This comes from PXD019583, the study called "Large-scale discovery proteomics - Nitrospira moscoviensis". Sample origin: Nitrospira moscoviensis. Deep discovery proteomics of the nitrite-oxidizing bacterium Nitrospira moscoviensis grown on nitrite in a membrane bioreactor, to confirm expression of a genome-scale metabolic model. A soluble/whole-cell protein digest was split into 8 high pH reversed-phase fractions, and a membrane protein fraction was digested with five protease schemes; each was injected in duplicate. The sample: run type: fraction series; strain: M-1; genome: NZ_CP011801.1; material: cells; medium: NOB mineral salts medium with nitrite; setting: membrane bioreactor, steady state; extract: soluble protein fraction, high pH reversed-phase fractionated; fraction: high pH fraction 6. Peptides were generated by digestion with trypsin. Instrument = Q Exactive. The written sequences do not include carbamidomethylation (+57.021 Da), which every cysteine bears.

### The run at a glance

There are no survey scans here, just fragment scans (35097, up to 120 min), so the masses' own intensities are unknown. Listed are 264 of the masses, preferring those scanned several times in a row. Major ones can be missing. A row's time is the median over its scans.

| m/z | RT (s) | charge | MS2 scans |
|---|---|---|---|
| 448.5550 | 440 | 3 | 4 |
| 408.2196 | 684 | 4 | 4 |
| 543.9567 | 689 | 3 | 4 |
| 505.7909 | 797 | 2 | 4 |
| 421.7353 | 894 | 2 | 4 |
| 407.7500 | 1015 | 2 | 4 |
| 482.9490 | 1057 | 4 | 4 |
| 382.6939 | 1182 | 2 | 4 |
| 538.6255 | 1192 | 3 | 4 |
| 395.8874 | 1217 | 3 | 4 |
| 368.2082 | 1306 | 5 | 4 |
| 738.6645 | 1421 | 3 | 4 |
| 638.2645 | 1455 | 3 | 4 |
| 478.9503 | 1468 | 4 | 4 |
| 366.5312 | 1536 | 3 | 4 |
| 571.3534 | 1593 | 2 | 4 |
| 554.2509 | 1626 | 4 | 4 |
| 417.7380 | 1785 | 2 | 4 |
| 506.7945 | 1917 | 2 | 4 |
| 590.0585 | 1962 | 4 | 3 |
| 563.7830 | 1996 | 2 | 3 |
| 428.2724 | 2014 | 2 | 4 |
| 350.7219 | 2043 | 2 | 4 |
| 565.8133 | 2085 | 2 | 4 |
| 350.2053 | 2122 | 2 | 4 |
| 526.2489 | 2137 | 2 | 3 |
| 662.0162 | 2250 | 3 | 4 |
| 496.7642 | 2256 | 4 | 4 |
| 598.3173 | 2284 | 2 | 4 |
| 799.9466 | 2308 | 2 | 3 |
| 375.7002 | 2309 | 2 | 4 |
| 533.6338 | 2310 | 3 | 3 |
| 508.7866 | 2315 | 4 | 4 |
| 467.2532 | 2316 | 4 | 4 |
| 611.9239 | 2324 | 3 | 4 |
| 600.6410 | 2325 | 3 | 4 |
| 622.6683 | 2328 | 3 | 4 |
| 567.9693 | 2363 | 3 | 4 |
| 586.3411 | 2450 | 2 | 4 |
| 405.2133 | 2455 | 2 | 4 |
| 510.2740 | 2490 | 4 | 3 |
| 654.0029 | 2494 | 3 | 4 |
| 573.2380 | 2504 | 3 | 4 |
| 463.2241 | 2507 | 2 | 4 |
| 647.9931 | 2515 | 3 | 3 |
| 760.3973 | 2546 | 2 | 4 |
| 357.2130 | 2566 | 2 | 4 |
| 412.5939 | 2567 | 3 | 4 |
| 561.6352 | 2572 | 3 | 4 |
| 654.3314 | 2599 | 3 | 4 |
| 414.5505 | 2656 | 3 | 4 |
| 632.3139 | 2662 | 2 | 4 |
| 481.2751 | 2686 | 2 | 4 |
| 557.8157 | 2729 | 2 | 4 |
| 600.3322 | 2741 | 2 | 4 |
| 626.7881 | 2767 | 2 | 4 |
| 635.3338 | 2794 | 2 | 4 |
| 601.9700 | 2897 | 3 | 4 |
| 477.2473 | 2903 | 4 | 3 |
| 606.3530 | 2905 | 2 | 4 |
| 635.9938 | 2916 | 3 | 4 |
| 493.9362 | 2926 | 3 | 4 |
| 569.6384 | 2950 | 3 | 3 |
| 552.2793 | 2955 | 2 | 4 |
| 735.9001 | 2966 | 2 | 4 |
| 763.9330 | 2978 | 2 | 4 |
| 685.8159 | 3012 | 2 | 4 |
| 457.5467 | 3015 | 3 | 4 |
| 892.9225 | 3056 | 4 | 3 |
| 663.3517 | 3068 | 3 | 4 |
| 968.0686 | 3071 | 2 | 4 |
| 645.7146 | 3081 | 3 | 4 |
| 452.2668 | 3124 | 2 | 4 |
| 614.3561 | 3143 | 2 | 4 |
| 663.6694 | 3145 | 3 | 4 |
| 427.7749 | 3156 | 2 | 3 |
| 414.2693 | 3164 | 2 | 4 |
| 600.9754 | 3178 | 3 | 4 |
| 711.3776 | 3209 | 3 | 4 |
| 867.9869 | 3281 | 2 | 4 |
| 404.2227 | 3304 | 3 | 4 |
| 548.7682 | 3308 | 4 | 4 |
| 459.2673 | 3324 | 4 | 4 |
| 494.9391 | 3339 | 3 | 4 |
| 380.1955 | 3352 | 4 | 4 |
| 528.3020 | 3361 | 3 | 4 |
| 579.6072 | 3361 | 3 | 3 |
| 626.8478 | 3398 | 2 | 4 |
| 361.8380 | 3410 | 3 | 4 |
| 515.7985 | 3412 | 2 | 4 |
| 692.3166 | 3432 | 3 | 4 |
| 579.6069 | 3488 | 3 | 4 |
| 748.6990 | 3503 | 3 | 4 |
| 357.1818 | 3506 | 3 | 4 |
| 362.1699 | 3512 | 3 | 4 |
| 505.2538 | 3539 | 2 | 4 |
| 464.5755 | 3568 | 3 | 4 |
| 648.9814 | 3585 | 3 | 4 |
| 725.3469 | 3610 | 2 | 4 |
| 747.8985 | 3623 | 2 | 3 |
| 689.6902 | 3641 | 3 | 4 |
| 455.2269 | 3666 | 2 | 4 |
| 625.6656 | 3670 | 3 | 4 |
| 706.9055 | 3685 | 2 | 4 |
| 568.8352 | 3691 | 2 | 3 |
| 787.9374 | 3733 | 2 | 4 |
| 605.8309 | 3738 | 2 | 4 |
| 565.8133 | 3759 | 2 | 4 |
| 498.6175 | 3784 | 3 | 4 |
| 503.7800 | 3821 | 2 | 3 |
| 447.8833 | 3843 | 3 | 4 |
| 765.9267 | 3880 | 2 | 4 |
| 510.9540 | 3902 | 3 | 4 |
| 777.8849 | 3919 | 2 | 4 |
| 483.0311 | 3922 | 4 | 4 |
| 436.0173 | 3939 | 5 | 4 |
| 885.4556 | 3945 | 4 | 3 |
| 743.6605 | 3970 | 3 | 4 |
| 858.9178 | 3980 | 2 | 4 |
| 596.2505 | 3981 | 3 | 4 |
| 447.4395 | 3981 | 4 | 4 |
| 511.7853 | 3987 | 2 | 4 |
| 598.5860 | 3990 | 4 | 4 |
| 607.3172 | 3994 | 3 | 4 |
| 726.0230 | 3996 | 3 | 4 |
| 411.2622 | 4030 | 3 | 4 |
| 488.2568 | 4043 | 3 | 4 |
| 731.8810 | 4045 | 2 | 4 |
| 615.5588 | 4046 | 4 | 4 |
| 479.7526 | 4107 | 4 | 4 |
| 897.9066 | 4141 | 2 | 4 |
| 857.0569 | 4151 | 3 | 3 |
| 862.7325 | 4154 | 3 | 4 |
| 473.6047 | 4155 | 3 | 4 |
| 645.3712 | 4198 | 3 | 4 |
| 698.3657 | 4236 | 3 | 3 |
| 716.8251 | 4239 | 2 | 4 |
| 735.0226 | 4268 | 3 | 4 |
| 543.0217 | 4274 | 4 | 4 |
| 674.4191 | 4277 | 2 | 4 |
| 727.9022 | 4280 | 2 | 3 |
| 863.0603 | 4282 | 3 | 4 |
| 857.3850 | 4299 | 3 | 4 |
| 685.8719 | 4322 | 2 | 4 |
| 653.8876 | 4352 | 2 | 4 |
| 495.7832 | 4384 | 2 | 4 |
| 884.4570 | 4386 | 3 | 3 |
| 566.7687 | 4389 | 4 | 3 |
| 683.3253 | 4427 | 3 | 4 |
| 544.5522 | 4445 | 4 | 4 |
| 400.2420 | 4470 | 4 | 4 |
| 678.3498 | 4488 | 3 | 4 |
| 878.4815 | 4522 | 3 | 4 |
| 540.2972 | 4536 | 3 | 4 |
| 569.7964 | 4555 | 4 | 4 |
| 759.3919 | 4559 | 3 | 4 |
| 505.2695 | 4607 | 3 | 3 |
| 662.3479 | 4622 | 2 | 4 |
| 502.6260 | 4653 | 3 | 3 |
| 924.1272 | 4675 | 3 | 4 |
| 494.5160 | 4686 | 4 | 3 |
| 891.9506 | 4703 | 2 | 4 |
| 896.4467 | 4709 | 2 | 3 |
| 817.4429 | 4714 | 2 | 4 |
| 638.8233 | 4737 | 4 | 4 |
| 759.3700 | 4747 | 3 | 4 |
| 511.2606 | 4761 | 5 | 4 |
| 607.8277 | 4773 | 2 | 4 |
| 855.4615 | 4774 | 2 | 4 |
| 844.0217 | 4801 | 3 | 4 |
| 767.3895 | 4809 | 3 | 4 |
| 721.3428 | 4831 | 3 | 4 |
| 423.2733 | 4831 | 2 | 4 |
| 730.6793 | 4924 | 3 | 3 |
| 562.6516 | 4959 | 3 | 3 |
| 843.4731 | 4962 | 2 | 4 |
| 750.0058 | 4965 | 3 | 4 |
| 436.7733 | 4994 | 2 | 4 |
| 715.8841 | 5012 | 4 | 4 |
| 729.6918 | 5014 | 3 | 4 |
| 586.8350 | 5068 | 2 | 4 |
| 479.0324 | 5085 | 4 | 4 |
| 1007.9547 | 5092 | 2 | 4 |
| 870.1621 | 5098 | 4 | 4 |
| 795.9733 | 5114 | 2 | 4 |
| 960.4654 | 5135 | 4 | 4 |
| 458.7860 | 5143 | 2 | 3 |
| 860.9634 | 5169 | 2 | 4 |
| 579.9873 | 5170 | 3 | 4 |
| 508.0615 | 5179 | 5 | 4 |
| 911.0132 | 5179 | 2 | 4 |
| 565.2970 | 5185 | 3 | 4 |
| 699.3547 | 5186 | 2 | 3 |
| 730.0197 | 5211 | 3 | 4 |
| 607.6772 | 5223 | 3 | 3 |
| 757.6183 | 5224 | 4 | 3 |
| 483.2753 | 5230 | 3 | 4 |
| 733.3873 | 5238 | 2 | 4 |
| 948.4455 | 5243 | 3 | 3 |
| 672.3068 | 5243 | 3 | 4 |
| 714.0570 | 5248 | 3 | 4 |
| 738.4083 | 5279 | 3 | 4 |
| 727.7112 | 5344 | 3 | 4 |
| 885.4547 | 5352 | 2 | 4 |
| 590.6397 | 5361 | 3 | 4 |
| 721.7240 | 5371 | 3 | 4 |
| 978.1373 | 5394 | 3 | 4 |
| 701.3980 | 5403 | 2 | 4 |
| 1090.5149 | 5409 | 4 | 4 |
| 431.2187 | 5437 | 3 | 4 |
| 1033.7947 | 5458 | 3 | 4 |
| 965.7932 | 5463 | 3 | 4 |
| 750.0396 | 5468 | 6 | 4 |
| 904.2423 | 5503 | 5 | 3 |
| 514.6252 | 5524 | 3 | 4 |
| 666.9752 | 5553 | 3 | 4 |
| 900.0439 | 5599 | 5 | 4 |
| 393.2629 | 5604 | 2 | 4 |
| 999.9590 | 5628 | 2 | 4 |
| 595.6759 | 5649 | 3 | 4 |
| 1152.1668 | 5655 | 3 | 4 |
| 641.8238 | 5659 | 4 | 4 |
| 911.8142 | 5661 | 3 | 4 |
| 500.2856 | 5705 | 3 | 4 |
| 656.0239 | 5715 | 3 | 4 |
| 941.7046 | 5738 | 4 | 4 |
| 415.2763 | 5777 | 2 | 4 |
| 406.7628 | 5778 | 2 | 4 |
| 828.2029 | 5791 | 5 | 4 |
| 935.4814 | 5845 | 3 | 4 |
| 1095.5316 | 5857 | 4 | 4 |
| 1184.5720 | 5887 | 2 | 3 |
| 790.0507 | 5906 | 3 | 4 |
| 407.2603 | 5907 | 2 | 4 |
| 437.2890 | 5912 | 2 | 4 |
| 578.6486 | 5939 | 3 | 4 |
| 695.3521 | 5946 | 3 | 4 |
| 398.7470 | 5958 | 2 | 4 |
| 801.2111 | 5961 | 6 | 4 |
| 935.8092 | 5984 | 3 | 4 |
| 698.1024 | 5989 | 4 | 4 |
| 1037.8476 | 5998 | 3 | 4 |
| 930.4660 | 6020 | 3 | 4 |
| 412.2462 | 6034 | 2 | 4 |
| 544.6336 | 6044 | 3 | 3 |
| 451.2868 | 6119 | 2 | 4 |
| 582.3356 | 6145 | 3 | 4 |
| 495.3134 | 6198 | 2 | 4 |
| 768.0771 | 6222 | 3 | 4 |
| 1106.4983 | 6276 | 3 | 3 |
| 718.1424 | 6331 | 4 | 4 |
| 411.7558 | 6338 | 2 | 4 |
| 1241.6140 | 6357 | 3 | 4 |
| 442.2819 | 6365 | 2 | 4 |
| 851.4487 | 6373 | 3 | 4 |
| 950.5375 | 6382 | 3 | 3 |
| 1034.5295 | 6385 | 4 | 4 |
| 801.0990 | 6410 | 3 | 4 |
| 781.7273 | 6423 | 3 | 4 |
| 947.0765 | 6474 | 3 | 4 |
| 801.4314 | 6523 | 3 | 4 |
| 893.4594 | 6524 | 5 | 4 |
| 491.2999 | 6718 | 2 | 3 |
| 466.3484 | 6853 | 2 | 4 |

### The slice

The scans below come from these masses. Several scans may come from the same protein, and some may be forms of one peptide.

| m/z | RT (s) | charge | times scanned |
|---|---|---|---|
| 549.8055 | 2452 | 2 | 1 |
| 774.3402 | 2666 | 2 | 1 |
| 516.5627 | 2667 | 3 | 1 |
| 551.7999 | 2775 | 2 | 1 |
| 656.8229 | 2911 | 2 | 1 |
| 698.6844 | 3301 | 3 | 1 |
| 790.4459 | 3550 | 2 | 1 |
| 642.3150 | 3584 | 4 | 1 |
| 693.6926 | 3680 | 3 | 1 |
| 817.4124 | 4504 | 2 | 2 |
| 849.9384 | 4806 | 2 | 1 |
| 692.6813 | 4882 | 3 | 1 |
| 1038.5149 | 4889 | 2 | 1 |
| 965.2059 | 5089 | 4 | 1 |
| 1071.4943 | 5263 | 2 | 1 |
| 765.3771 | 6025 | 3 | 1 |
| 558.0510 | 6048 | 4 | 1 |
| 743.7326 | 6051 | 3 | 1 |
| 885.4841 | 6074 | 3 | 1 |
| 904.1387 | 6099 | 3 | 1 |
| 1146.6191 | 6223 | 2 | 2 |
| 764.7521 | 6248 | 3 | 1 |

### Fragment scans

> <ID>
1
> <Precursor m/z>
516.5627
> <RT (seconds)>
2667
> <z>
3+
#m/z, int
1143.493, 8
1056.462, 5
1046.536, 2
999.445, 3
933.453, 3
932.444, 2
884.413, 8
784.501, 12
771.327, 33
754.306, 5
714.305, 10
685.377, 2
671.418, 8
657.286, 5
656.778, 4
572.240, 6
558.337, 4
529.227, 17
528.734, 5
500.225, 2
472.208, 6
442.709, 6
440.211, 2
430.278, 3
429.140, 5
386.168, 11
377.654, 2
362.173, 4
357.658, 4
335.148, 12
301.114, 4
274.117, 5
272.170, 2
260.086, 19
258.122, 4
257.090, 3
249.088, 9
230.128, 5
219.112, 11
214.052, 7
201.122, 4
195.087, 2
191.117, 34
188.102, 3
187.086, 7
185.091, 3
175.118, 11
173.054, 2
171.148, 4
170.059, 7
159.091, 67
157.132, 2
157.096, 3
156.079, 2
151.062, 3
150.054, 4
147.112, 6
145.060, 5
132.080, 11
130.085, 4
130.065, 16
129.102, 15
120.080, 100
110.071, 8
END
Match: FAWSGDLGGQGHCR (near certain)
Protein: Phosphodiesterase/alkaline phosphatase D (NITMOv2_0926, A0A0K2G8U6)
Peak identities:
- immonium H, 110.071
- immonium F, 120.080
- internal SG, 145.060
- immonium W, 159.091
- internal GD, 173.054
- y(1), 175.118
- a(2), 191.117
- internal GH, 195.087
- b(2), 219.112
- internal AW-CO, 230.128
- internal AW, 258.122
- internal SGD, 260.086
- internal WS, 274.117
- y(2), 335.148
- y(6)(2+), 357.658
- y(7)-NH3(2+), 377.654
- y(7)(2+), 386.168
- y(8)(2+), 442.709
- y(3), 472.208
- y(9)(2+), 500.225
- y(10)(2+), 528.734
- y(4), 529.227
- y(12)-NH3(2+), 656.778
- y(5), 657.286
- y(6), 714.305
- y(7)-NH3, 754.306
- y(7), 771.327
- y(8), 884.413
- y(9), 999.445
- y(10), 1056.462
- y(11), 1143.493

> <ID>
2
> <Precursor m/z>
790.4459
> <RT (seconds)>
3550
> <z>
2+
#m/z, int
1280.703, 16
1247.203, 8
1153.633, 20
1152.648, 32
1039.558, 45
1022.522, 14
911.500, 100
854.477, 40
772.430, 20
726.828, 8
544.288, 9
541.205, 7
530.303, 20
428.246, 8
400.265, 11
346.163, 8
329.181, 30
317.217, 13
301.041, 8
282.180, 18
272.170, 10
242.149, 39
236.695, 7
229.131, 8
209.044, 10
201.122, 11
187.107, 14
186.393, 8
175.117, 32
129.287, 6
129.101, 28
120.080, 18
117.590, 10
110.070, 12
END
Match: VSLQLQGPQVNQLR (near certain)
Protein: Haemolysin-type calcium binding-related domain-containing protein (NITMOv2_1155, A0A0K2G9D8)
Peak identities:
- y(1), 175.117
- b(2), 187.107
- internal SL, 201.122
- internal LQ, 242.149
- b(3)-H2O, 282.180
- internal SLQ, 329.181
- b(4), 428.246
- y(4), 530.303
- y(7), 854.477
- y(8), 911.500
- y(9)-NH3, 1022.522
- y(9), 1039.558
- y(10), 1152.648
- y(11), 1280.703

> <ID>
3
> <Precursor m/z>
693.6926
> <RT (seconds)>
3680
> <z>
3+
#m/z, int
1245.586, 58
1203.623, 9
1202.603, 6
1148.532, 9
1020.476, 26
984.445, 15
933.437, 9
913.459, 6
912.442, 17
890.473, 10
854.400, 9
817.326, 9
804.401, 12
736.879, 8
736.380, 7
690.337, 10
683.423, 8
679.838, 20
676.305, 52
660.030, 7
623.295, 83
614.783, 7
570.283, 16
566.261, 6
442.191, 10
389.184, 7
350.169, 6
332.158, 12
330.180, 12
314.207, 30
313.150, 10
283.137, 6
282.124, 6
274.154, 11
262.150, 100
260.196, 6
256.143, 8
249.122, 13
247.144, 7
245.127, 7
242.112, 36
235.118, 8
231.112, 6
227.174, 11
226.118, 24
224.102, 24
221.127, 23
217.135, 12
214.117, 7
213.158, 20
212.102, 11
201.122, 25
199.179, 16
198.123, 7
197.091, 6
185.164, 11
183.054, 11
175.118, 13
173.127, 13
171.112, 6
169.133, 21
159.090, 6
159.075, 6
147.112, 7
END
Match: GTTFTVLLPQSEKPMADSR picked at isotope +1 (near certain)
Protein: histidine kinase (NITMOv2_3991, A0A0K2GHE1)
Peak identities:
- b(2), 159.075
- internal TV-CO, 173.127
- y(1), 175.118
- internal VL-CO, 185.164
- internal PQ-CO, 198.123
- internal LL-CO, 199.179
- internal TV, 201.122
- internal VL, 213.158
- internal TF-CO, 221.127
- internal PQ, 226.118
- internal LL, 227.174
- internal TF-H2O, 231.112
- b(3)-H2O, 242.112
- internal TF, 249.122
- y(2), 262.150
- internal PQS, 313.150
- internal TVL, 314.207
- internal TTF-H2O, 332.158
- internal TTF, 350.169
- b(4)-H2O, 389.184
- internal PQSE, 442.191
- y(10)-NH3(2+), 566.261
- internal PQSEK, 570.283
- y(11)-NH3(2+), 614.783
- y(11)(2+), 623.295
- y(6), 676.305
- y(12)(2+), 679.838
- y(13)(2+), 736.380
- y(13)(2+) M+1, 736.879
- y(7), 804.401
- y(8), 933.437
- y(9), 1020.476
- y(10), 1148.532
- y(11), 1245.586

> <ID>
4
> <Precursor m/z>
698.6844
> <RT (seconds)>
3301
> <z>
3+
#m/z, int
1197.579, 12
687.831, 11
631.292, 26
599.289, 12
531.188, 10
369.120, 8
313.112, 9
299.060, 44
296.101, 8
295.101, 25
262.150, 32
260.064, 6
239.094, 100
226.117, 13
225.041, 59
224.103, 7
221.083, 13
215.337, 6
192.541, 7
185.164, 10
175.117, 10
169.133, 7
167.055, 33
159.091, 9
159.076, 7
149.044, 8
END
Match: GTTFTVLLPQSEKPM(ox)ADSR (very likely)
Protein: histidine kinase (NITMOv2_3991, A0A0K2GHE1)
Peak identities:
- b(2), 159.076
- y(1), 175.117
- y(2), 262.150
- y(11)-CH4SO(2+), 599.289
- y(11)(2+), 631.292
- y(12)(2+), 687.831
- y(11)-CH4SO, 1197.579

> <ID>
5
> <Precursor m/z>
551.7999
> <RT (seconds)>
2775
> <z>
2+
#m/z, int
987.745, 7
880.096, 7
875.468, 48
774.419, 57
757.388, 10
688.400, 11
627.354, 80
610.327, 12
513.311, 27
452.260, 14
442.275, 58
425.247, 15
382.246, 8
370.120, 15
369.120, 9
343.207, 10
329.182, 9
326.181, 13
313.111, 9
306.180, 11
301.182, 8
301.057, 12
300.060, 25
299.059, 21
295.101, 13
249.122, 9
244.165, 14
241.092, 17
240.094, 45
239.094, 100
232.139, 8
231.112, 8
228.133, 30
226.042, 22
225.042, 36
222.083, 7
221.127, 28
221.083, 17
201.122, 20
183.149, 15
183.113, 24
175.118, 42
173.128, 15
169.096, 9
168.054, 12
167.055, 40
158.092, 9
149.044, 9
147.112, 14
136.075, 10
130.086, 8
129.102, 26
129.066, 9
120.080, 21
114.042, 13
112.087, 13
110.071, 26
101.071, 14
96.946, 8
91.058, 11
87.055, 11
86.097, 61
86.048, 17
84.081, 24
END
Match: GAVTFNAPLGR (near certain)
Protein: UDP-N-acetylenolpyruvoylglucosamine reductase (murB, A0A0K2G802)
Peak identities:
- immonium L/I, 86.097
- immonium N, 87.055
- a(2), 101.071
- immonium R-NH3, 112.087
- immonium F, 120.080
- b(2), 129.066
- y(1)-NH3, 158.092
- y(1), 175.118
- b(3), 228.133
- y(2), 232.139
- b(4), 329.182
- y(4)-NH3, 425.247
- y(4), 442.275
- y(5), 513.311
- y(6)-NH3, 610.327
- y(6), 627.354
- y(7)-NH3, 757.388
- y(7), 774.419
- y(8), 875.468

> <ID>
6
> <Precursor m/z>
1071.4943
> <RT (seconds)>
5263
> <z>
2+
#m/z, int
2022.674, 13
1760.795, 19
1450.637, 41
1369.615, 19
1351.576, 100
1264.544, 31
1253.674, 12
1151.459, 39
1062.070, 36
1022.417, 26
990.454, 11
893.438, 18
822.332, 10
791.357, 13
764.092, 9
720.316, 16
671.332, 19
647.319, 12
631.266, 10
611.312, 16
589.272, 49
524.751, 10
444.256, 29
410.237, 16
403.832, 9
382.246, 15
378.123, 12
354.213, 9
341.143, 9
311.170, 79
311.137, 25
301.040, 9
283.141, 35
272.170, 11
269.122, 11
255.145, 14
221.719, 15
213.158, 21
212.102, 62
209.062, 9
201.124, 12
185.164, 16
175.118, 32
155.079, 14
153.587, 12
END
Match: FYAPNVVSIEACAMPGMER (near certain)
Protein: SnoaL-like domain-containing protein (NITMOv2_0441, A0A0K2G8F3)
Peak identities:
- internal PG, 155.079
- y(1), 175.118
- internal SI, 201.124
- internal PN, 212.102
- a(2), 283.141
- b(2), 311.137
- internal PNV, 311.170
- internal PNVV, 410.237
- y(5), 589.272
- y(6), 720.316
- y(7), 791.357
- y(9), 1022.417
- y(10), 1151.459
- y(11), 1264.544
- y(12), 1351.576
- y(13), 1450.637
- y(16), 1760.795

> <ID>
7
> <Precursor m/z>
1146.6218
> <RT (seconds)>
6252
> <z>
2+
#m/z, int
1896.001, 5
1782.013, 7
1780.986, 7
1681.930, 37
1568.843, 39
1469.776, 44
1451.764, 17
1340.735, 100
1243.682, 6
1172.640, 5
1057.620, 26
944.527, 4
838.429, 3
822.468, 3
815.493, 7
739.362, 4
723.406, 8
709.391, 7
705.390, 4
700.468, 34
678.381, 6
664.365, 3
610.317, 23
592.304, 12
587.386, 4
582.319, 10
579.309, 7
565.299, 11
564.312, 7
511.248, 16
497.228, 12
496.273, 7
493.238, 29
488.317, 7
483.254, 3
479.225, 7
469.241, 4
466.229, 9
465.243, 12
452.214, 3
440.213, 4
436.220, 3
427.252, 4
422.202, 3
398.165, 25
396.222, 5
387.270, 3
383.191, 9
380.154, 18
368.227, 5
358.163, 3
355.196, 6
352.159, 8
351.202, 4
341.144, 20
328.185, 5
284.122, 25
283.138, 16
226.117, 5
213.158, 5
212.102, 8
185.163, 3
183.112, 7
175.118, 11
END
Match: IGGPADVLVEPADIEDLVTLVR picked at isotope +1 (near certain)
Protein: UDP-N-acetylenolpyruvoylglucosamine reductase (murB, A0A0K2G802)
Peak identities:
- y(1), 175.118
- internal VL-CO, 185.163
- internal GGP, 212.102
- internal VL, 213.158
- internal GPA, 226.117
- internal GGPA, 283.138
- internal PAD, 284.122
- internal DVL, 328.185
- internal GPAD, 341.144
- a(5), 368.227
- internal PADV, 383.191
- y(3), 387.270
- b(5), 396.222
- internal DVLV, 427.252
- a(6), 483.254
- y(4), 488.317
- b(6)-H2O, 493.238
- internal PADVL, 496.273
- b(6), 511.248
- a(7), 582.319
- y(5), 587.386
- b(7)-H2O, 592.304
- b(7), 610.317
- y(6), 700.468
- b(8)-H2O, 705.390
- b(8), 723.406
- y(7), 815.493
- b(9), 822.468
- y(9), 1057.620
- y(10), 1172.640
- y(11), 1243.682
- y(12), 1340.735
- y(13)-H2O, 1451.764
- y(13), 1469.776
- y(14), 1568.843
- y(15), 1681.930
- y(16), 1780.986

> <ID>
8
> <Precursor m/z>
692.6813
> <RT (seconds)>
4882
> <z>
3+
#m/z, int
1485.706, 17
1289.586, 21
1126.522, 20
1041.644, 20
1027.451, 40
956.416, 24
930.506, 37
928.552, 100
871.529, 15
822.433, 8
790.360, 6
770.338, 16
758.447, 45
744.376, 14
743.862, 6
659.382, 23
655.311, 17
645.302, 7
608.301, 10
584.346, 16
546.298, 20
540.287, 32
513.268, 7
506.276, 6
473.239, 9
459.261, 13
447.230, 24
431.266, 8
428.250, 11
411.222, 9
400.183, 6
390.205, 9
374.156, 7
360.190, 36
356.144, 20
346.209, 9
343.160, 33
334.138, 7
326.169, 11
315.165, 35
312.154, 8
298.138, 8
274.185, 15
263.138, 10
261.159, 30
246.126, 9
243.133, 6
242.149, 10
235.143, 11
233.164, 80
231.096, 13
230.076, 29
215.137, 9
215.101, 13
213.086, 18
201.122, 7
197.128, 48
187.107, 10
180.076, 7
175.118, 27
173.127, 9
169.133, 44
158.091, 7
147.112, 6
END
Match: FLETVPVYVAWDDHEVR picked at isotope +1 (near certain)
Protein: Phosphodiesterase/alkaline phosphatase D (NITMOv2_0926, A0A0K2G8U6)
Peak identities:
- y(1)-NH3, 158.091
- y(1), 175.118
- a(2), 233.164
- b(2), 261.159
- y(2), 274.185
- internal PVY, 360.190
- b(3), 390.205
- internal VPVY, 459.261
- b(4)-H2O, 473.239
- y(4), 540.287
- y(10)(2+), 645.302
- y(5), 655.311
- y(6), 770.338
- y(7), 956.416
- y(8), 1027.451
- y(9), 1126.522
- y(10), 1289.586
- y(12), 1485.706

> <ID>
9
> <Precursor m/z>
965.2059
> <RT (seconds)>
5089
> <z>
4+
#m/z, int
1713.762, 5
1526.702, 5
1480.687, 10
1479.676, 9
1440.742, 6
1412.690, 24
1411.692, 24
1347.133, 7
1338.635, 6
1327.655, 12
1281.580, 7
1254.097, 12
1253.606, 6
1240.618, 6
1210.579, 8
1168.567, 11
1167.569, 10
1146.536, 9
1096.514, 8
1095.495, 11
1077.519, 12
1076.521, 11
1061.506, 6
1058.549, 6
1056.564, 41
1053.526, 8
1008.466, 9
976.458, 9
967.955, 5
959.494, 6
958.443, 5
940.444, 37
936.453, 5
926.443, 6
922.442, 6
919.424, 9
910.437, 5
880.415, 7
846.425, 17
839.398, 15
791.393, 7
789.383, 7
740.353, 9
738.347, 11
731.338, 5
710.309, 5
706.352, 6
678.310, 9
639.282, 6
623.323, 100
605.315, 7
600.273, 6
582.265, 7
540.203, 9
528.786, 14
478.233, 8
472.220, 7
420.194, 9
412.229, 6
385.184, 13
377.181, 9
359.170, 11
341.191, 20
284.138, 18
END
Match: ADDLFIGGTGNDTYIVHSQQQTVVEFENEGTDTVR picked at isotope +2 (long shot); alternatively LHSSHAQLGATFEEATGWEMPAHYGDVAAEYRAVR (long shot)
Another sequence also explains some of the peaks.
Protein: Haemolysin-type calcium binding-related domain-containing protein (NITMOv2_1155, A0A0K2G9D8), if the peptide is right
Peak identities for the first candidate:
- b(8), 789.383
- y(16)(2+), 926.443
- b(11), 1061.506

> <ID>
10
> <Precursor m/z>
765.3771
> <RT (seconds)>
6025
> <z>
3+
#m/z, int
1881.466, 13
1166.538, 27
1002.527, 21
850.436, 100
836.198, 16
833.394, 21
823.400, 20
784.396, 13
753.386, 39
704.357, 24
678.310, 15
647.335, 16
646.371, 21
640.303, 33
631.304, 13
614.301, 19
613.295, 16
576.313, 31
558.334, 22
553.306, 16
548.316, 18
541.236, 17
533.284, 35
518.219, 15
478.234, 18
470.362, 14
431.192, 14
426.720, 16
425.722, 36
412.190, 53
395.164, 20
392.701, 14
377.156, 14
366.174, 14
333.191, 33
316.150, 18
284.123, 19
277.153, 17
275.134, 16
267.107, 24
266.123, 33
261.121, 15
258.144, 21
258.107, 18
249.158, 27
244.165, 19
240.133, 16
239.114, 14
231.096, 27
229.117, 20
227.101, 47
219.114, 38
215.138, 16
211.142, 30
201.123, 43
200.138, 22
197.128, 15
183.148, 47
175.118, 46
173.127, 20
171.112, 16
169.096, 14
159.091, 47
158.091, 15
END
Match: FGPESLGYSIDIYPLVEHQQ picked at isotope +2 (near certain)
Protein: Uncharacterized protein (NITMOv2_3658, A0A0K2GGG6)
Peak identities:
- internal SLG-H2O, 240.133
- y(2)-NH3, 258.107
- internal SLG, 258.144
- y(2), 275.134
- internal GPE, 284.123
- internal SID, 316.150
- internal VEH, 366.174
- y(3)-NH3, 395.164
- y(3), 412.190
- y(7)(2+), 425.722
- b(4), 431.192
- b(5), 518.219
- y(4), 541.236
- internal PLVEH, 576.313
- b(6)-H2O, 613.295
- b(6)-H2O M+1, 614.301
- b(6), 631.304
- y(5), 640.303
- y(6), 753.386
- y(7), 850.436
- b(11), 1166.538

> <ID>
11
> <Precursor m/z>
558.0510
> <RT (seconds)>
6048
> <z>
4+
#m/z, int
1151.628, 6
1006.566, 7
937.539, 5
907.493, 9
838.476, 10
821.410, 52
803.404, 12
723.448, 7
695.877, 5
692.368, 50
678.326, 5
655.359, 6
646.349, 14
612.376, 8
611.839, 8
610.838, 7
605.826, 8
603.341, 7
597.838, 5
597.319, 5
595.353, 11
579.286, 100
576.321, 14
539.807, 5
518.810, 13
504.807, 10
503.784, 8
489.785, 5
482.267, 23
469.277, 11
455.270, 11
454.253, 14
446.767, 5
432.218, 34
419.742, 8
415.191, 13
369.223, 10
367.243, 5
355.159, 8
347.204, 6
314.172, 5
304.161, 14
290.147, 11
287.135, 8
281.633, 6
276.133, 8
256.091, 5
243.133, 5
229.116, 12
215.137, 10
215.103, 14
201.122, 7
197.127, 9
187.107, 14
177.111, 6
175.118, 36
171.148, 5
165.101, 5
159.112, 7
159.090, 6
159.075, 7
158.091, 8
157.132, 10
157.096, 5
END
Match: RPLDLKDVVDASVEIFQER (near certain)
Protein: histidine kinase (NITMOv2_3991, A0A0K2GHE1)
Peak identities:
- y(1)-NH3, 158.091
- internal AS, 159.075
- internal SV-CO, 159.112
- y(1), 175.118
- internal SV, 187.107
- internal LD-CO, 201.122
- internal DV, 215.103
- internal EI-CO, 215.137
- internal LD, 229.116
- internal EI, 243.133
- internal FQ, 276.133
- y(4)-NH3(2+), 281.633
- y(2)-NH3, 287.135
- y(4)(2+), 290.147
- y(2), 304.161
- internal DVV, 314.172
- b(3), 367.243
- y(3)-NH3, 415.191
- b(7)(2+), 419.742
- y(3), 432.218
- b(8)(2+), 469.277
- b(4), 482.267
- b(9)(2+), 518.810
- b(10)(2+), 576.321
- y(4), 579.286
- b(5), 595.353
- b(11)(2+), 611.839
- b(12)-H2O(2+), 646.349
- b(12)(2+), 655.359
- y(5), 692.368
- b(13)-H2O(2+), 695.877
- b(6), 723.448
- y(6)-H2O, 803.404
- y(6), 821.410
- b(7), 838.476
- b(8), 937.539
- b(10), 1151.628

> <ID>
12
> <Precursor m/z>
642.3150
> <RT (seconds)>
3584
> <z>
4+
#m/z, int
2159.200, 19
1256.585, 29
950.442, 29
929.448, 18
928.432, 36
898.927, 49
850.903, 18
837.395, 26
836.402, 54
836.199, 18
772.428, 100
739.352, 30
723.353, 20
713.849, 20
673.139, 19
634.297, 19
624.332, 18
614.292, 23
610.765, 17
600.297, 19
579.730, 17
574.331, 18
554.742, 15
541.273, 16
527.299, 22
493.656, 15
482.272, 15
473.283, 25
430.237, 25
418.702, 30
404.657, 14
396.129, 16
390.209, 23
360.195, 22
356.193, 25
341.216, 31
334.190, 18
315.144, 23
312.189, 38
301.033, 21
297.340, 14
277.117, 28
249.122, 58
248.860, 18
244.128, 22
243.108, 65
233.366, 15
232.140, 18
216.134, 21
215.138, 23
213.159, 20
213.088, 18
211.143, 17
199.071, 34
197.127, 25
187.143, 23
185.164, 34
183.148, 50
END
Match: DTQPLTLPSAGCVFKNPPHDSAGR picked at isotope +1 (very likely)
Protein: UDP-N-acetylenolpyruvoylglucosamine reductase (murB, A0A0K2G802)
Peak identities:
- b(2)-H2O, 199.071
- y(2), 232.140
- y(4), 390.209
- y(8)(2+), 418.702
- y(7), 739.352
- y(8), 836.402
- y(17)(2+), 898.927
- y(9), 950.442

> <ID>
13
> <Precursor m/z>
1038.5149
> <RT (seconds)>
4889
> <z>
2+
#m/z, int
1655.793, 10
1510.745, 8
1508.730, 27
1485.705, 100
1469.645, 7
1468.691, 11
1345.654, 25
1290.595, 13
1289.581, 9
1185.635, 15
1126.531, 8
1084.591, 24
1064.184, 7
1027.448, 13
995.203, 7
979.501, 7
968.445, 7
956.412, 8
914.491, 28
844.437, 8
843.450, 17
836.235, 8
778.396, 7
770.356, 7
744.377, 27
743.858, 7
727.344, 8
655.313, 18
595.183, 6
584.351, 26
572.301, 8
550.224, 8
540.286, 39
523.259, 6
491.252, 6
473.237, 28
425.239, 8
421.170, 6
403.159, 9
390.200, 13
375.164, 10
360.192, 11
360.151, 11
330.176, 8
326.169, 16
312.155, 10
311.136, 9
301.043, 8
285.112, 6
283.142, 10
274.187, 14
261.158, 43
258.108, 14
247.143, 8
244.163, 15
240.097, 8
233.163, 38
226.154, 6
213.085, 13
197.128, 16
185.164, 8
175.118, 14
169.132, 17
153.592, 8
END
Match: FLETVPVYVAWDDHEVR picked at isotope +1 (near certain)
Protein: Phosphodiesterase/alkaline phosphatase D (NITMOv2_0926, A0A0K2G8U6)
Peak identities:
- internal VP-CO, 169.132
- y(1), 175.118
- internal VP, 197.128
- a(2), 233.163
- b(2), 261.158
- y(2), 274.187
- internal PVY, 360.192
- b(3), 390.200
- b(4)-H2O, 473.237
- b(4), 491.252
- y(4)-NH3, 523.259
- y(4), 540.286
- b(5)-H2O, 572.301
- y(5), 655.313
- y(7), 956.412
- y(8), 1027.448
- y(9), 1126.531
- y(10), 1289.581
- y(10) M+1, 1290.595
- y(12)-NH3, 1468.691
- y(12), 1485.705

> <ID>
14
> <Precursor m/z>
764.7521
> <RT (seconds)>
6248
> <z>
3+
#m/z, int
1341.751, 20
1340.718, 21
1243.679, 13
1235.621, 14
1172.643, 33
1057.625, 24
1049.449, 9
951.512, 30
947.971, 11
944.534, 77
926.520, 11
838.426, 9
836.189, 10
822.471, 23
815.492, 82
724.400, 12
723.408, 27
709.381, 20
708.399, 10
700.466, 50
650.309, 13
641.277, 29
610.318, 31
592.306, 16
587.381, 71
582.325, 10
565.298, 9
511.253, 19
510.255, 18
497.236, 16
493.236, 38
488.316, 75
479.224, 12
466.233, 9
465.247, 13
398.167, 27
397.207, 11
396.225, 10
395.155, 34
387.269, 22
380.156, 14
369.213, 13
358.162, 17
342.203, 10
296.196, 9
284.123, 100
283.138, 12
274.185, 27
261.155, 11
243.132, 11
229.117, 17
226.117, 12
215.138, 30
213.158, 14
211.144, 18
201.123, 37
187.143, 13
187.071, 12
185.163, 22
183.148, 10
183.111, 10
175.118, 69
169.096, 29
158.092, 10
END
Match: IGGPADVLVEPADIEDLVTLVR picked at isotope +1 (near certain)
Protein: UDP-N-acetylenolpyruvoylglucosamine reductase (murB, A0A0K2G802)
Peak identities:
- y(1)-NH3, 158.092
- internal PA, 169.096
- y(1), 175.118
- internal VT-H2O, 183.111
- internal VL-CO, 185.163
- internal AD, 187.071
- internal TL-CO, 187.143
- internal VT, 201.123
- internal VL, 213.158
- internal TL, 215.138
- internal GPA, 226.117
- internal VE, 229.117
- internal IE, 243.132
- y(2), 274.185
- internal GGPA, 283.138
- internal PAD, 284.123
- internal LVE, 342.203
- y(3), 387.269
- b(5), 396.225
- internal VEPA, 397.207
- y(4), 488.316
- b(6)-H2O, 493.236
- b(6), 511.253
- a(7), 582.325
- y(5), 587.381
- b(7)-H2O, 592.306
- b(7), 610.318
- internal PADIED, 641.277
- y(6), 700.466
- b(8), 723.408
- y(7), 815.492
- b(9), 822.471
- y(8)-H2O, 926.520
- y(8), 944.534
- b(10), 951.512
- y(9), 1057.625
- y(10), 1172.643
- y(11), 1243.679
- y(12), 1340.718

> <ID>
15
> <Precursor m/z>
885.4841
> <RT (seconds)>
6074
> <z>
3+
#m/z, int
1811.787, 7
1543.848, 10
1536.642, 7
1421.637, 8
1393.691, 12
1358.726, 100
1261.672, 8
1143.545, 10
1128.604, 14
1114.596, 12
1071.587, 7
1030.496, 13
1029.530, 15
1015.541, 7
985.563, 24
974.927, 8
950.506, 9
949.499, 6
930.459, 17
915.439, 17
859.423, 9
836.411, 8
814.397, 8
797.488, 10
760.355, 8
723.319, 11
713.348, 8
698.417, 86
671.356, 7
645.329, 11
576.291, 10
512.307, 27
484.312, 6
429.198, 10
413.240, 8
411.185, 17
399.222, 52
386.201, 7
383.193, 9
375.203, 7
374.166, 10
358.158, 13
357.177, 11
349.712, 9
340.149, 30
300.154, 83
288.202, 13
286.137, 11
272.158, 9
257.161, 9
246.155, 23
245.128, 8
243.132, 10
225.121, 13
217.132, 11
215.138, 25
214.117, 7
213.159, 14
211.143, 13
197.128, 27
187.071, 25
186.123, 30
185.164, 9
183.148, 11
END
Match: DAIVLLEGVEAGKPFETSVPLIEAR picked at isotope +1 (near certain)
Protein: Uncharacterized protein (NITMOv2_3658, A0A0K2GGG6)
Peak identities:
- internal PL-CO, 183.148
- internal IV-CO, 185.164
- internal GK, 186.123
- b(2), 187.071
- internal VP, 197.128
- internal PL, 211.143
- internal IV, 213.159
- internal LE-CO, 215.138
- internal PF-CO, 217.132
- internal LE-H2O, 225.121
- internal LE, 243.132
- internal PF, 245.128
- y(2), 246.155
- internal AGK, 257.161
- a(3), 272.158
- internal EGV, 286.137
- b(3), 300.154
- y(6)(2+), 349.712
- internal GVEA, 357.177
- internal EAGK, 386.201
- b(4), 399.222
- internal LLEG, 413.240
- a(5), 484.312
- b(5), 512.307
- y(12)-NH3(2+), 671.356
- y(6), 698.417
- y(7), 797.488
- y(18)(2+), 950.506
- y(9), 985.563
- y(10), 1114.596
- y(11), 1261.672
- y(12), 1358.726
- y(14), 1543.848

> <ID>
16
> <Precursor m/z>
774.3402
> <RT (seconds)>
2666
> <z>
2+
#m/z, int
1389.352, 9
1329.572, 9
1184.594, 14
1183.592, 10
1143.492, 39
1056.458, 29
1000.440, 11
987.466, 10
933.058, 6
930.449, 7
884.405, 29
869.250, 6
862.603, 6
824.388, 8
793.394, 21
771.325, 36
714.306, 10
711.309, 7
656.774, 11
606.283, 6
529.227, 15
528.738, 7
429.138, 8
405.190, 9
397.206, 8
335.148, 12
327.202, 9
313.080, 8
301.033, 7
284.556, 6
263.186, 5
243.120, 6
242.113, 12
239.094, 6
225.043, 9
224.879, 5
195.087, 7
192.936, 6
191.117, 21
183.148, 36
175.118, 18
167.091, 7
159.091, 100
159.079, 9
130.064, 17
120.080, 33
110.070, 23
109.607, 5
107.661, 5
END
Same neutral mass as scan 1, at another charge and at about the same time. Recurring here: that scan's y(2), y(4), y(6), y(7), y(8), y(10), y(10)(2+) and y(11).
Match: FAWSGDLGGQGHCR (near certain)
Protein: Phosphodiesterase/alkaline phosphatase D (NITMOv2_0926, A0A0K2G8U6)
Peak identities:
- immonium H, 110.070
- immonium F, 120.080
- immonium W, 159.091
- internal GH-CO, 167.091
- y(1), 175.118
- a(2), 191.117
- internal GH, 195.087
- y(2), 335.148
- b(3), 405.190
- y(10)(2+), 528.738
- y(4), 529.227
- y(12)-NH3(2+), 656.774
- y(6), 714.306
- y(7), 771.325
- y(8), 884.405
- y(10), 1056.458
- y(11), 1143.492
- y(12), 1329.572

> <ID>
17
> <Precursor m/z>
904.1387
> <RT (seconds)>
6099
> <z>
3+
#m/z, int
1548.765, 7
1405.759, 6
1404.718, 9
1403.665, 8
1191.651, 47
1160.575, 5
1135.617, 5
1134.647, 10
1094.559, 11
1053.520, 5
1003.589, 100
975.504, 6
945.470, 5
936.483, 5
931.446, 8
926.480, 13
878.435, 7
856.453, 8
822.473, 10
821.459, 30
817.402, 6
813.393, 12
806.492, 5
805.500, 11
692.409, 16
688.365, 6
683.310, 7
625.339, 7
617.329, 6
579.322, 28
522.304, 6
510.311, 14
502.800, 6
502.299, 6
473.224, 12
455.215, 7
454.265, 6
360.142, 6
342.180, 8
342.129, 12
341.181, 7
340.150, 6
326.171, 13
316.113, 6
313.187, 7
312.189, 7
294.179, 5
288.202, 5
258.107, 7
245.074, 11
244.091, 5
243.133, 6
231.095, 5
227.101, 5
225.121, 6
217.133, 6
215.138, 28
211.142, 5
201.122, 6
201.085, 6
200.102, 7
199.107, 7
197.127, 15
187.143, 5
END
Match: ITEEPGSVLYAEGGVGM(ox)PTLIGYAIR picked at isotope +1 (very likely)
Protein: UDP-N-acetylenolpyruvoylglucosamine reductase (murB, A0A0K2G802)
Peak identities:
- a(2), 187.143
- b(2)-H2O, 197.127
- internal PT, 199.107
- internal AE, 201.085
- b(2), 215.138
- internal EP, 227.101
- internal TE, 231.095
- internal EGG, 244.091
- internal AEG, 258.107
- y(2), 288.202
- internal PTL-H2O, 294.179
- internal PTL, 312.189
- b(3)-H2O, 326.171
- internal PGSV, 341.181
- internal TEE-H2O, 342.129
- internal TEE, 360.142
- internal PGSVL, 454.265
- b(4)-H2O, 455.215
- b(4), 473.224
- y(9)(2+), 502.299
- y(9)(2+) M+1, 502.800
- y(4), 522.304
- y(5), 579.322
- internal PGSVLY, 617.329
- y(6), 692.409
- y(7), 805.500
- b(8), 813.393
- b(9), 926.480
- y(9), 1003.589
- b(11), 1160.575
- b(14), 1403.665

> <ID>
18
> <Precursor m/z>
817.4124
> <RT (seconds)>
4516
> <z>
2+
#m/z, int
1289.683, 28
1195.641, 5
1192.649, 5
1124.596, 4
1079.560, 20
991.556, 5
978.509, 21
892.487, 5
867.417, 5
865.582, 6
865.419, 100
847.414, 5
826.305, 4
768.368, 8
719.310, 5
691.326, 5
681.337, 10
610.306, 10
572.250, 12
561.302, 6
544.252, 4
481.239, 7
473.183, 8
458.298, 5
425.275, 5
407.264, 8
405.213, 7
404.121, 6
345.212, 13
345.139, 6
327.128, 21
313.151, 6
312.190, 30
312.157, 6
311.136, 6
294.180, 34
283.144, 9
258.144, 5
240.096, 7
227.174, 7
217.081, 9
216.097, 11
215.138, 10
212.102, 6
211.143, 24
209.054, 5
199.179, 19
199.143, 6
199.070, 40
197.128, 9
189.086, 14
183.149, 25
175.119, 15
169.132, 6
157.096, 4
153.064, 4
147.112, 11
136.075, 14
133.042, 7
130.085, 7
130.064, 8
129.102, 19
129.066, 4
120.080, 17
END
Match: DTQPLTLPSAGCVFK (near certain)
Protein: UDP-N-acetylenolpyruvoylglucosamine reductase (murB, A0A0K2G802)
Peak identities:
- immonium F, 120.080
- internal AG, 129.066
- y(1)-H2O, 129.102
- y(1)-NH3, 130.085
- immonium C(cam), 133.042
- y(1), 147.112
- internal PL-CO, 183.149
- a(2), 189.086
- internal LT-H2O, 197.128
- b(2)-H2O, 199.070
- internal PL, 211.143
- internal LT, 215.138
- internal SAG, 216.097
- b(2), 217.081
- y(2), 294.180
- internal PLT, 312.190
- internal PSAG, 313.151
- b(3)-H2O, 327.128
- b(3), 345.139
- internal PLTL, 425.275
- internal PSAGC, 473.183
- y(9)-NH3(2+), 481.239
- internal PSAGCV, 572.250
- y(5), 610.306
- y(6), 681.337
- y(7), 768.368
- y(8)-H2O, 847.414
- y(8), 865.419
- y(9), 978.509
- y(10), 1079.560
- y(11), 1192.649
- y(12), 1289.683

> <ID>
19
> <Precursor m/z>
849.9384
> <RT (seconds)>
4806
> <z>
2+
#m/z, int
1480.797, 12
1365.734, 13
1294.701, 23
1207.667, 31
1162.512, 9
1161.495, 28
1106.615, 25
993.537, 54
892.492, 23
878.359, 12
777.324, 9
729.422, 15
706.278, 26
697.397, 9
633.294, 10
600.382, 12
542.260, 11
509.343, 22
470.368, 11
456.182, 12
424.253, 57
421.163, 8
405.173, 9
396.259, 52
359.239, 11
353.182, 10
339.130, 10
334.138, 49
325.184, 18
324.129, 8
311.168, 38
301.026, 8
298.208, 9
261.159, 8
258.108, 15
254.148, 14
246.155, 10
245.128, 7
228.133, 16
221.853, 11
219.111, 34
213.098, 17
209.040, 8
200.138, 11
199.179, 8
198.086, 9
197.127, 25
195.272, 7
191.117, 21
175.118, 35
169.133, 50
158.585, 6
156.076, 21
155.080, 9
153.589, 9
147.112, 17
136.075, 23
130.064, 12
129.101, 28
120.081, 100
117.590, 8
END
Match: FADASTLTYEQLLAR (near certain)
Protein: Haemolysin-type calcium binding-related domain-containing protein (NITMOv2_1155, A0A0K2G9D8)
Peak identities:
- immonium F, 120.081
- immonium Y, 136.075
- y(1), 175.118
- a(2), 191.117
- b(2), 219.111
- y(2), 246.155
- internal EQ, 258.108
- b(3), 334.138
- y(3), 359.239
- b(4), 405.173
- y(5), 600.382
- y(6), 729.422
- y(7), 892.492
- y(8), 993.537
- y(9), 1106.615
- y(10), 1207.667
- y(11), 1294.701
- y(12), 1365.734

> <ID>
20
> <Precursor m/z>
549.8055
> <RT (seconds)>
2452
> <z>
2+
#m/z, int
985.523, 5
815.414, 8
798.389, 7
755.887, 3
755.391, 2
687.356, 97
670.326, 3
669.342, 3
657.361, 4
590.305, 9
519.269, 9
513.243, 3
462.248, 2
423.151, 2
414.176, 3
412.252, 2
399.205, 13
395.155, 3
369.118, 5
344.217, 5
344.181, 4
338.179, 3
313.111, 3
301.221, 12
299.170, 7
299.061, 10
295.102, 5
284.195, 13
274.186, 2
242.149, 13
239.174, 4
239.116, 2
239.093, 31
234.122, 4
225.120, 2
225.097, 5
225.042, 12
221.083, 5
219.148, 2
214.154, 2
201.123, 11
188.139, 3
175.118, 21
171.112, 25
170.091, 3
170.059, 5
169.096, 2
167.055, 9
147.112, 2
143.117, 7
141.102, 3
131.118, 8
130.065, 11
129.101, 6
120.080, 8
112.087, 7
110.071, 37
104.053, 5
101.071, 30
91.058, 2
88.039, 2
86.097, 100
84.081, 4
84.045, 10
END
Match: IGLQPAGGMVR (near certain)
Protein: histidine kinase (NITMOv2_3991, A0A0K2GHE1)
Peak identities:
- immonium Q-NH3, 84.045
- immonium L/I, 86.097
- immonium Q, 101.071
- immonium M, 104.053
- immonium R-NH3, 112.087
- internal PA-CO, 141.102
- a(2), 143.117
- internal PA, 169.096
- b(2), 171.112
- y(1), 175.118
- internal LQ-CO, 214.154
- internal LQ, 242.149
- y(2), 274.186
- b(3), 284.195
- internal GLQ, 299.170
- y(7)(2+), 344.181
- b(4), 412.252
- internal PAGGM, 414.176
- y(4), 462.248
- internal PAGGMV, 513.243
- y(5), 519.269
- y(6), 590.305
- y(7)-NH3, 670.326
- y(7), 687.356
- y(8)-NH3, 798.389
- y(8), 815.414
- y(10), 985.523

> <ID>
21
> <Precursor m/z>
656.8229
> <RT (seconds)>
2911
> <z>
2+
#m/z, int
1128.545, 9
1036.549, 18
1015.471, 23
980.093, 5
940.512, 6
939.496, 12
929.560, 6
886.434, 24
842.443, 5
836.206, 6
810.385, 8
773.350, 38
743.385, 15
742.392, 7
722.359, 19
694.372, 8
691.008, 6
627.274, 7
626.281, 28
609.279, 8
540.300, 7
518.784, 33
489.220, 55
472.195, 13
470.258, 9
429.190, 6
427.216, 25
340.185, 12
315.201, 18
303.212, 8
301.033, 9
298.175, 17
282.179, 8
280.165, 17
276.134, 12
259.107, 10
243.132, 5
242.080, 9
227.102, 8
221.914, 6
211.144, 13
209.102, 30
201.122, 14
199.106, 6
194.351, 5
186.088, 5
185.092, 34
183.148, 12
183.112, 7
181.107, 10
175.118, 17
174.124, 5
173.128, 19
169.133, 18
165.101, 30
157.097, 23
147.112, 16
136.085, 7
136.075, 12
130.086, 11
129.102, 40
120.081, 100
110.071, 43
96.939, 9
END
Match: SPLELFHPGCR (near certain)
Protein: histidine kinase (NITMOv2_3991, A0A0K2GHE1)
Peak identities:
- immonium H, 110.071
- immonium F, 120.081
- a(2), 157.097
- y(1), 175.118
- internal PL-CO, 183.148
- b(2), 185.092
- internal PL, 211.144
- internal LE, 243.132
- b(3)-H2O, 280.165
- b(3), 298.175
- internal PLE, 340.185
- b(4), 427.216
- y(4)-NH3, 472.195
- y(4), 489.220
- b(5), 540.300
- y(5), 626.281
- y(6), 773.350
- y(7), 886.434
- y(8), 1015.471
- y(9), 1128.545

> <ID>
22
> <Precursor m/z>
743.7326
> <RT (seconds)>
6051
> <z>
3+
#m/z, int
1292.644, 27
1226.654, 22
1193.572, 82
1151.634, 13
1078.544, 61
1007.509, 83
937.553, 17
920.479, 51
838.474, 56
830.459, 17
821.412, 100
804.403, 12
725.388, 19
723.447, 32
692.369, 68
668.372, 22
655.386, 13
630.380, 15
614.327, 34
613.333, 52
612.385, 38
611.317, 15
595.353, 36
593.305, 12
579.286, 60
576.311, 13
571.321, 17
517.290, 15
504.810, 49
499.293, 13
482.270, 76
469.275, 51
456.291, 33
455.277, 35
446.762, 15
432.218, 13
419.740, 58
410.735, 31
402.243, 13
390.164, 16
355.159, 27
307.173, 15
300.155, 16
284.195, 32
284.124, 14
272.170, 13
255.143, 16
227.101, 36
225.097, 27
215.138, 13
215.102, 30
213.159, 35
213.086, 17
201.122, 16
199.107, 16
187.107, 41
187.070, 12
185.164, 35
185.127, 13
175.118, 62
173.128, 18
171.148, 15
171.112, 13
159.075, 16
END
The same neutral mass as scan 11, in a different charge state and at about the same time. Shared peaks include that scan's b(7)(2+), b(8)(2+), b(10), y(1), y(3), y(4), y(5) and y(6).
Match: RPLDLKDVVDASVEIFQER (near certain)
Protein: histidine kinase (NITMOv2_3991, A0A0K2GHE1)
Peak identities:
- internal AS, 159.075
- y(1), 175.118
- internal DA, 187.070
- internal SV, 187.107
- internal DV, 215.102
- b(7)-H2O(2+), 410.735
- b(7)(2+), 419.740
- y(3), 432.218
- b(8)(2+), 469.275
- b(4), 482.270
- y(4), 579.286
- b(5), 595.353
- y(5), 692.369
- b(6), 723.447
- y(6), 821.412
- b(7), 838.474
- y(7), 920.479
- y(8), 1007.509
- y(9), 1078.544
- b(10), 1151.634
- y(10), 1193.572
- y(11), 1292.644
Further peaks fit a co-eluting peptide: VLAVFPEYLTPEQKQPDALAELGELAK, charge 4, m/z 743.15; its peaks: b(2) 213.159, b(3) 284.195, y(6) 630.380, y(8) 830.459, y(12) 1226.654

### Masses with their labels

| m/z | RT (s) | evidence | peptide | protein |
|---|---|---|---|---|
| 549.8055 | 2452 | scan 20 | IGLQPAGGMVR | histidine kinase (A0A0K2GHE1) |
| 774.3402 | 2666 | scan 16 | FAWSGDLGGQGHCR | Phosphodiesterase/alkaline phosphatase D (A0A0K2G8U6) |
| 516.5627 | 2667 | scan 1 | FAWSGDLGGQGHCR | Phosphodiesterase/alkaline phosphatase D (A0A0K2G8U6) |
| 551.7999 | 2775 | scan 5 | GAVTFNAPLGR | murB |
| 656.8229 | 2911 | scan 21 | SPLELFHPGCR | histidine kinase (A0A0K2GHE1) |
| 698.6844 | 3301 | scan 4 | GTTFTVLLPQSEKPM(ox)ADSR | histidine kinase (A0A0K2GHE1) |
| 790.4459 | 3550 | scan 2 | VSLQLQGPQVNQLR | Haemolysin-type calcium binding-related domain-containing protein (A0A0K2G9D8) |
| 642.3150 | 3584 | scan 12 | DTQPLTLPSAGCVFKNPPHDSAGR picked at isotope +1 | murB |
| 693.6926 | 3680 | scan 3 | GTTFTVLLPQSEKPMADSR picked at isotope +1 | histidine kinase (A0A0K2GHE1) |
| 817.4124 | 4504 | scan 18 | DTQPLTLPSAGCVFK | murB |
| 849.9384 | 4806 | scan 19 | FADASTLTYEQLLAR | Haemolysin-type calcium binding-related domain-containing protein (A0A0K2G9D8) |
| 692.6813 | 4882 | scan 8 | FLETVPVYVAWDDHEVR picked at isotope +1 | Phosphodiesterase/alkaline phosphatase D (A0A0K2G8U6) |
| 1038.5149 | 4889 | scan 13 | FLETVPVYVAWDDHEVR picked at isotope +1 | Phosphodiesterase/alkaline phosphatase D (A0A0K2G8U6) |
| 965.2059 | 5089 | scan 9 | ADDLFIGGTGNDTYIVHSQQQTVVEFENEGTDTVR picked at isotope +2 (only a guess) | Haemolysin-type calcium binding-related domain-containing protein (A0A0K2G9D8), if the peptide is right |
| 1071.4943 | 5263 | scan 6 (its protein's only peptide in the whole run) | FYAPNVVSIEACAMPGMER | SnoaL-like domain-containing protein (A0A0K2G8F3) (rests on one peptide) |
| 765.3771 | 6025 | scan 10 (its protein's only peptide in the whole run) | FGPESLGYSIDIYPLVEHQQ picked at isotope +2 | Uncharacterized protein (A0A0K2GGG6) (rests on one peptide) |
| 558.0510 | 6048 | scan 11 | RPLDLKDVVDASVEIFQER | histidine kinase (A0A0K2GHE1) |
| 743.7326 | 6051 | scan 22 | RPLDLKDVVDASVEIFQER | histidine kinase (A0A0K2GHE1) |
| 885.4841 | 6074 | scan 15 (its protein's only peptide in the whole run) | DAIVLLEGVEAGKPFETSVPLIEAR picked at isotope +1 | Uncharacterized protein (A0A0K2GGG6) (rests on one peptide) |
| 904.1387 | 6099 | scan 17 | ITEEPGSVLYAEGGVGM(ox)PTLIGYAIR picked at isotope +1 | murB |
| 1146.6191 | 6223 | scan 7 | IGGPADVLVEPADIEDLVTLVR picked at isotope +1 | murB |
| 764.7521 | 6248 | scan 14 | IGGPADVLVEPADIEDLVTLVR picked at isotope +1 | murB |

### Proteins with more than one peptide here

- Scans 1, 8, 13 and 16: 2 peptides of Phosphodiesterase/alkaline phosphatase D (NITMOv2_0926, A0A0K2G8U6). These scans cover residues 162-175 and 243-259 of its 491 residues.
- Scans 2 and 19: 2 peptides of Haemolysin-type calcium binding-related domain-containing protein (NITMOv2_1155, A0A0K2G9D8). These scans cover residues 650-663 and 1654-1668 of its 3578 residues. Scan 9 may belong here too.
- Scans 3, 4, 11, 20, 21 and 22: 4 peptides of histidine kinase (NITMOv2_3991, A0A0K2GHE1). These scans cover residues 331-341, 483-501, 550-560 and 619-637 of its 637 residues.
- Scans 5, 7, 12, 14, 17 and 18: 5 peptides of UDP-N-acetylenolpyruvoylglucosamine reductase (murB, A0A0K2G802). These scans cover residues 30-40, 46-67, 104-129 and 226-249 of its 314 residues.
- Scans 10 and 15: 2 peptides of Uncharacterized protein (NITMOv2_3658, A0A0K2GGG6). These scans cover residues 95-119 and 293-312 of its 312 residues.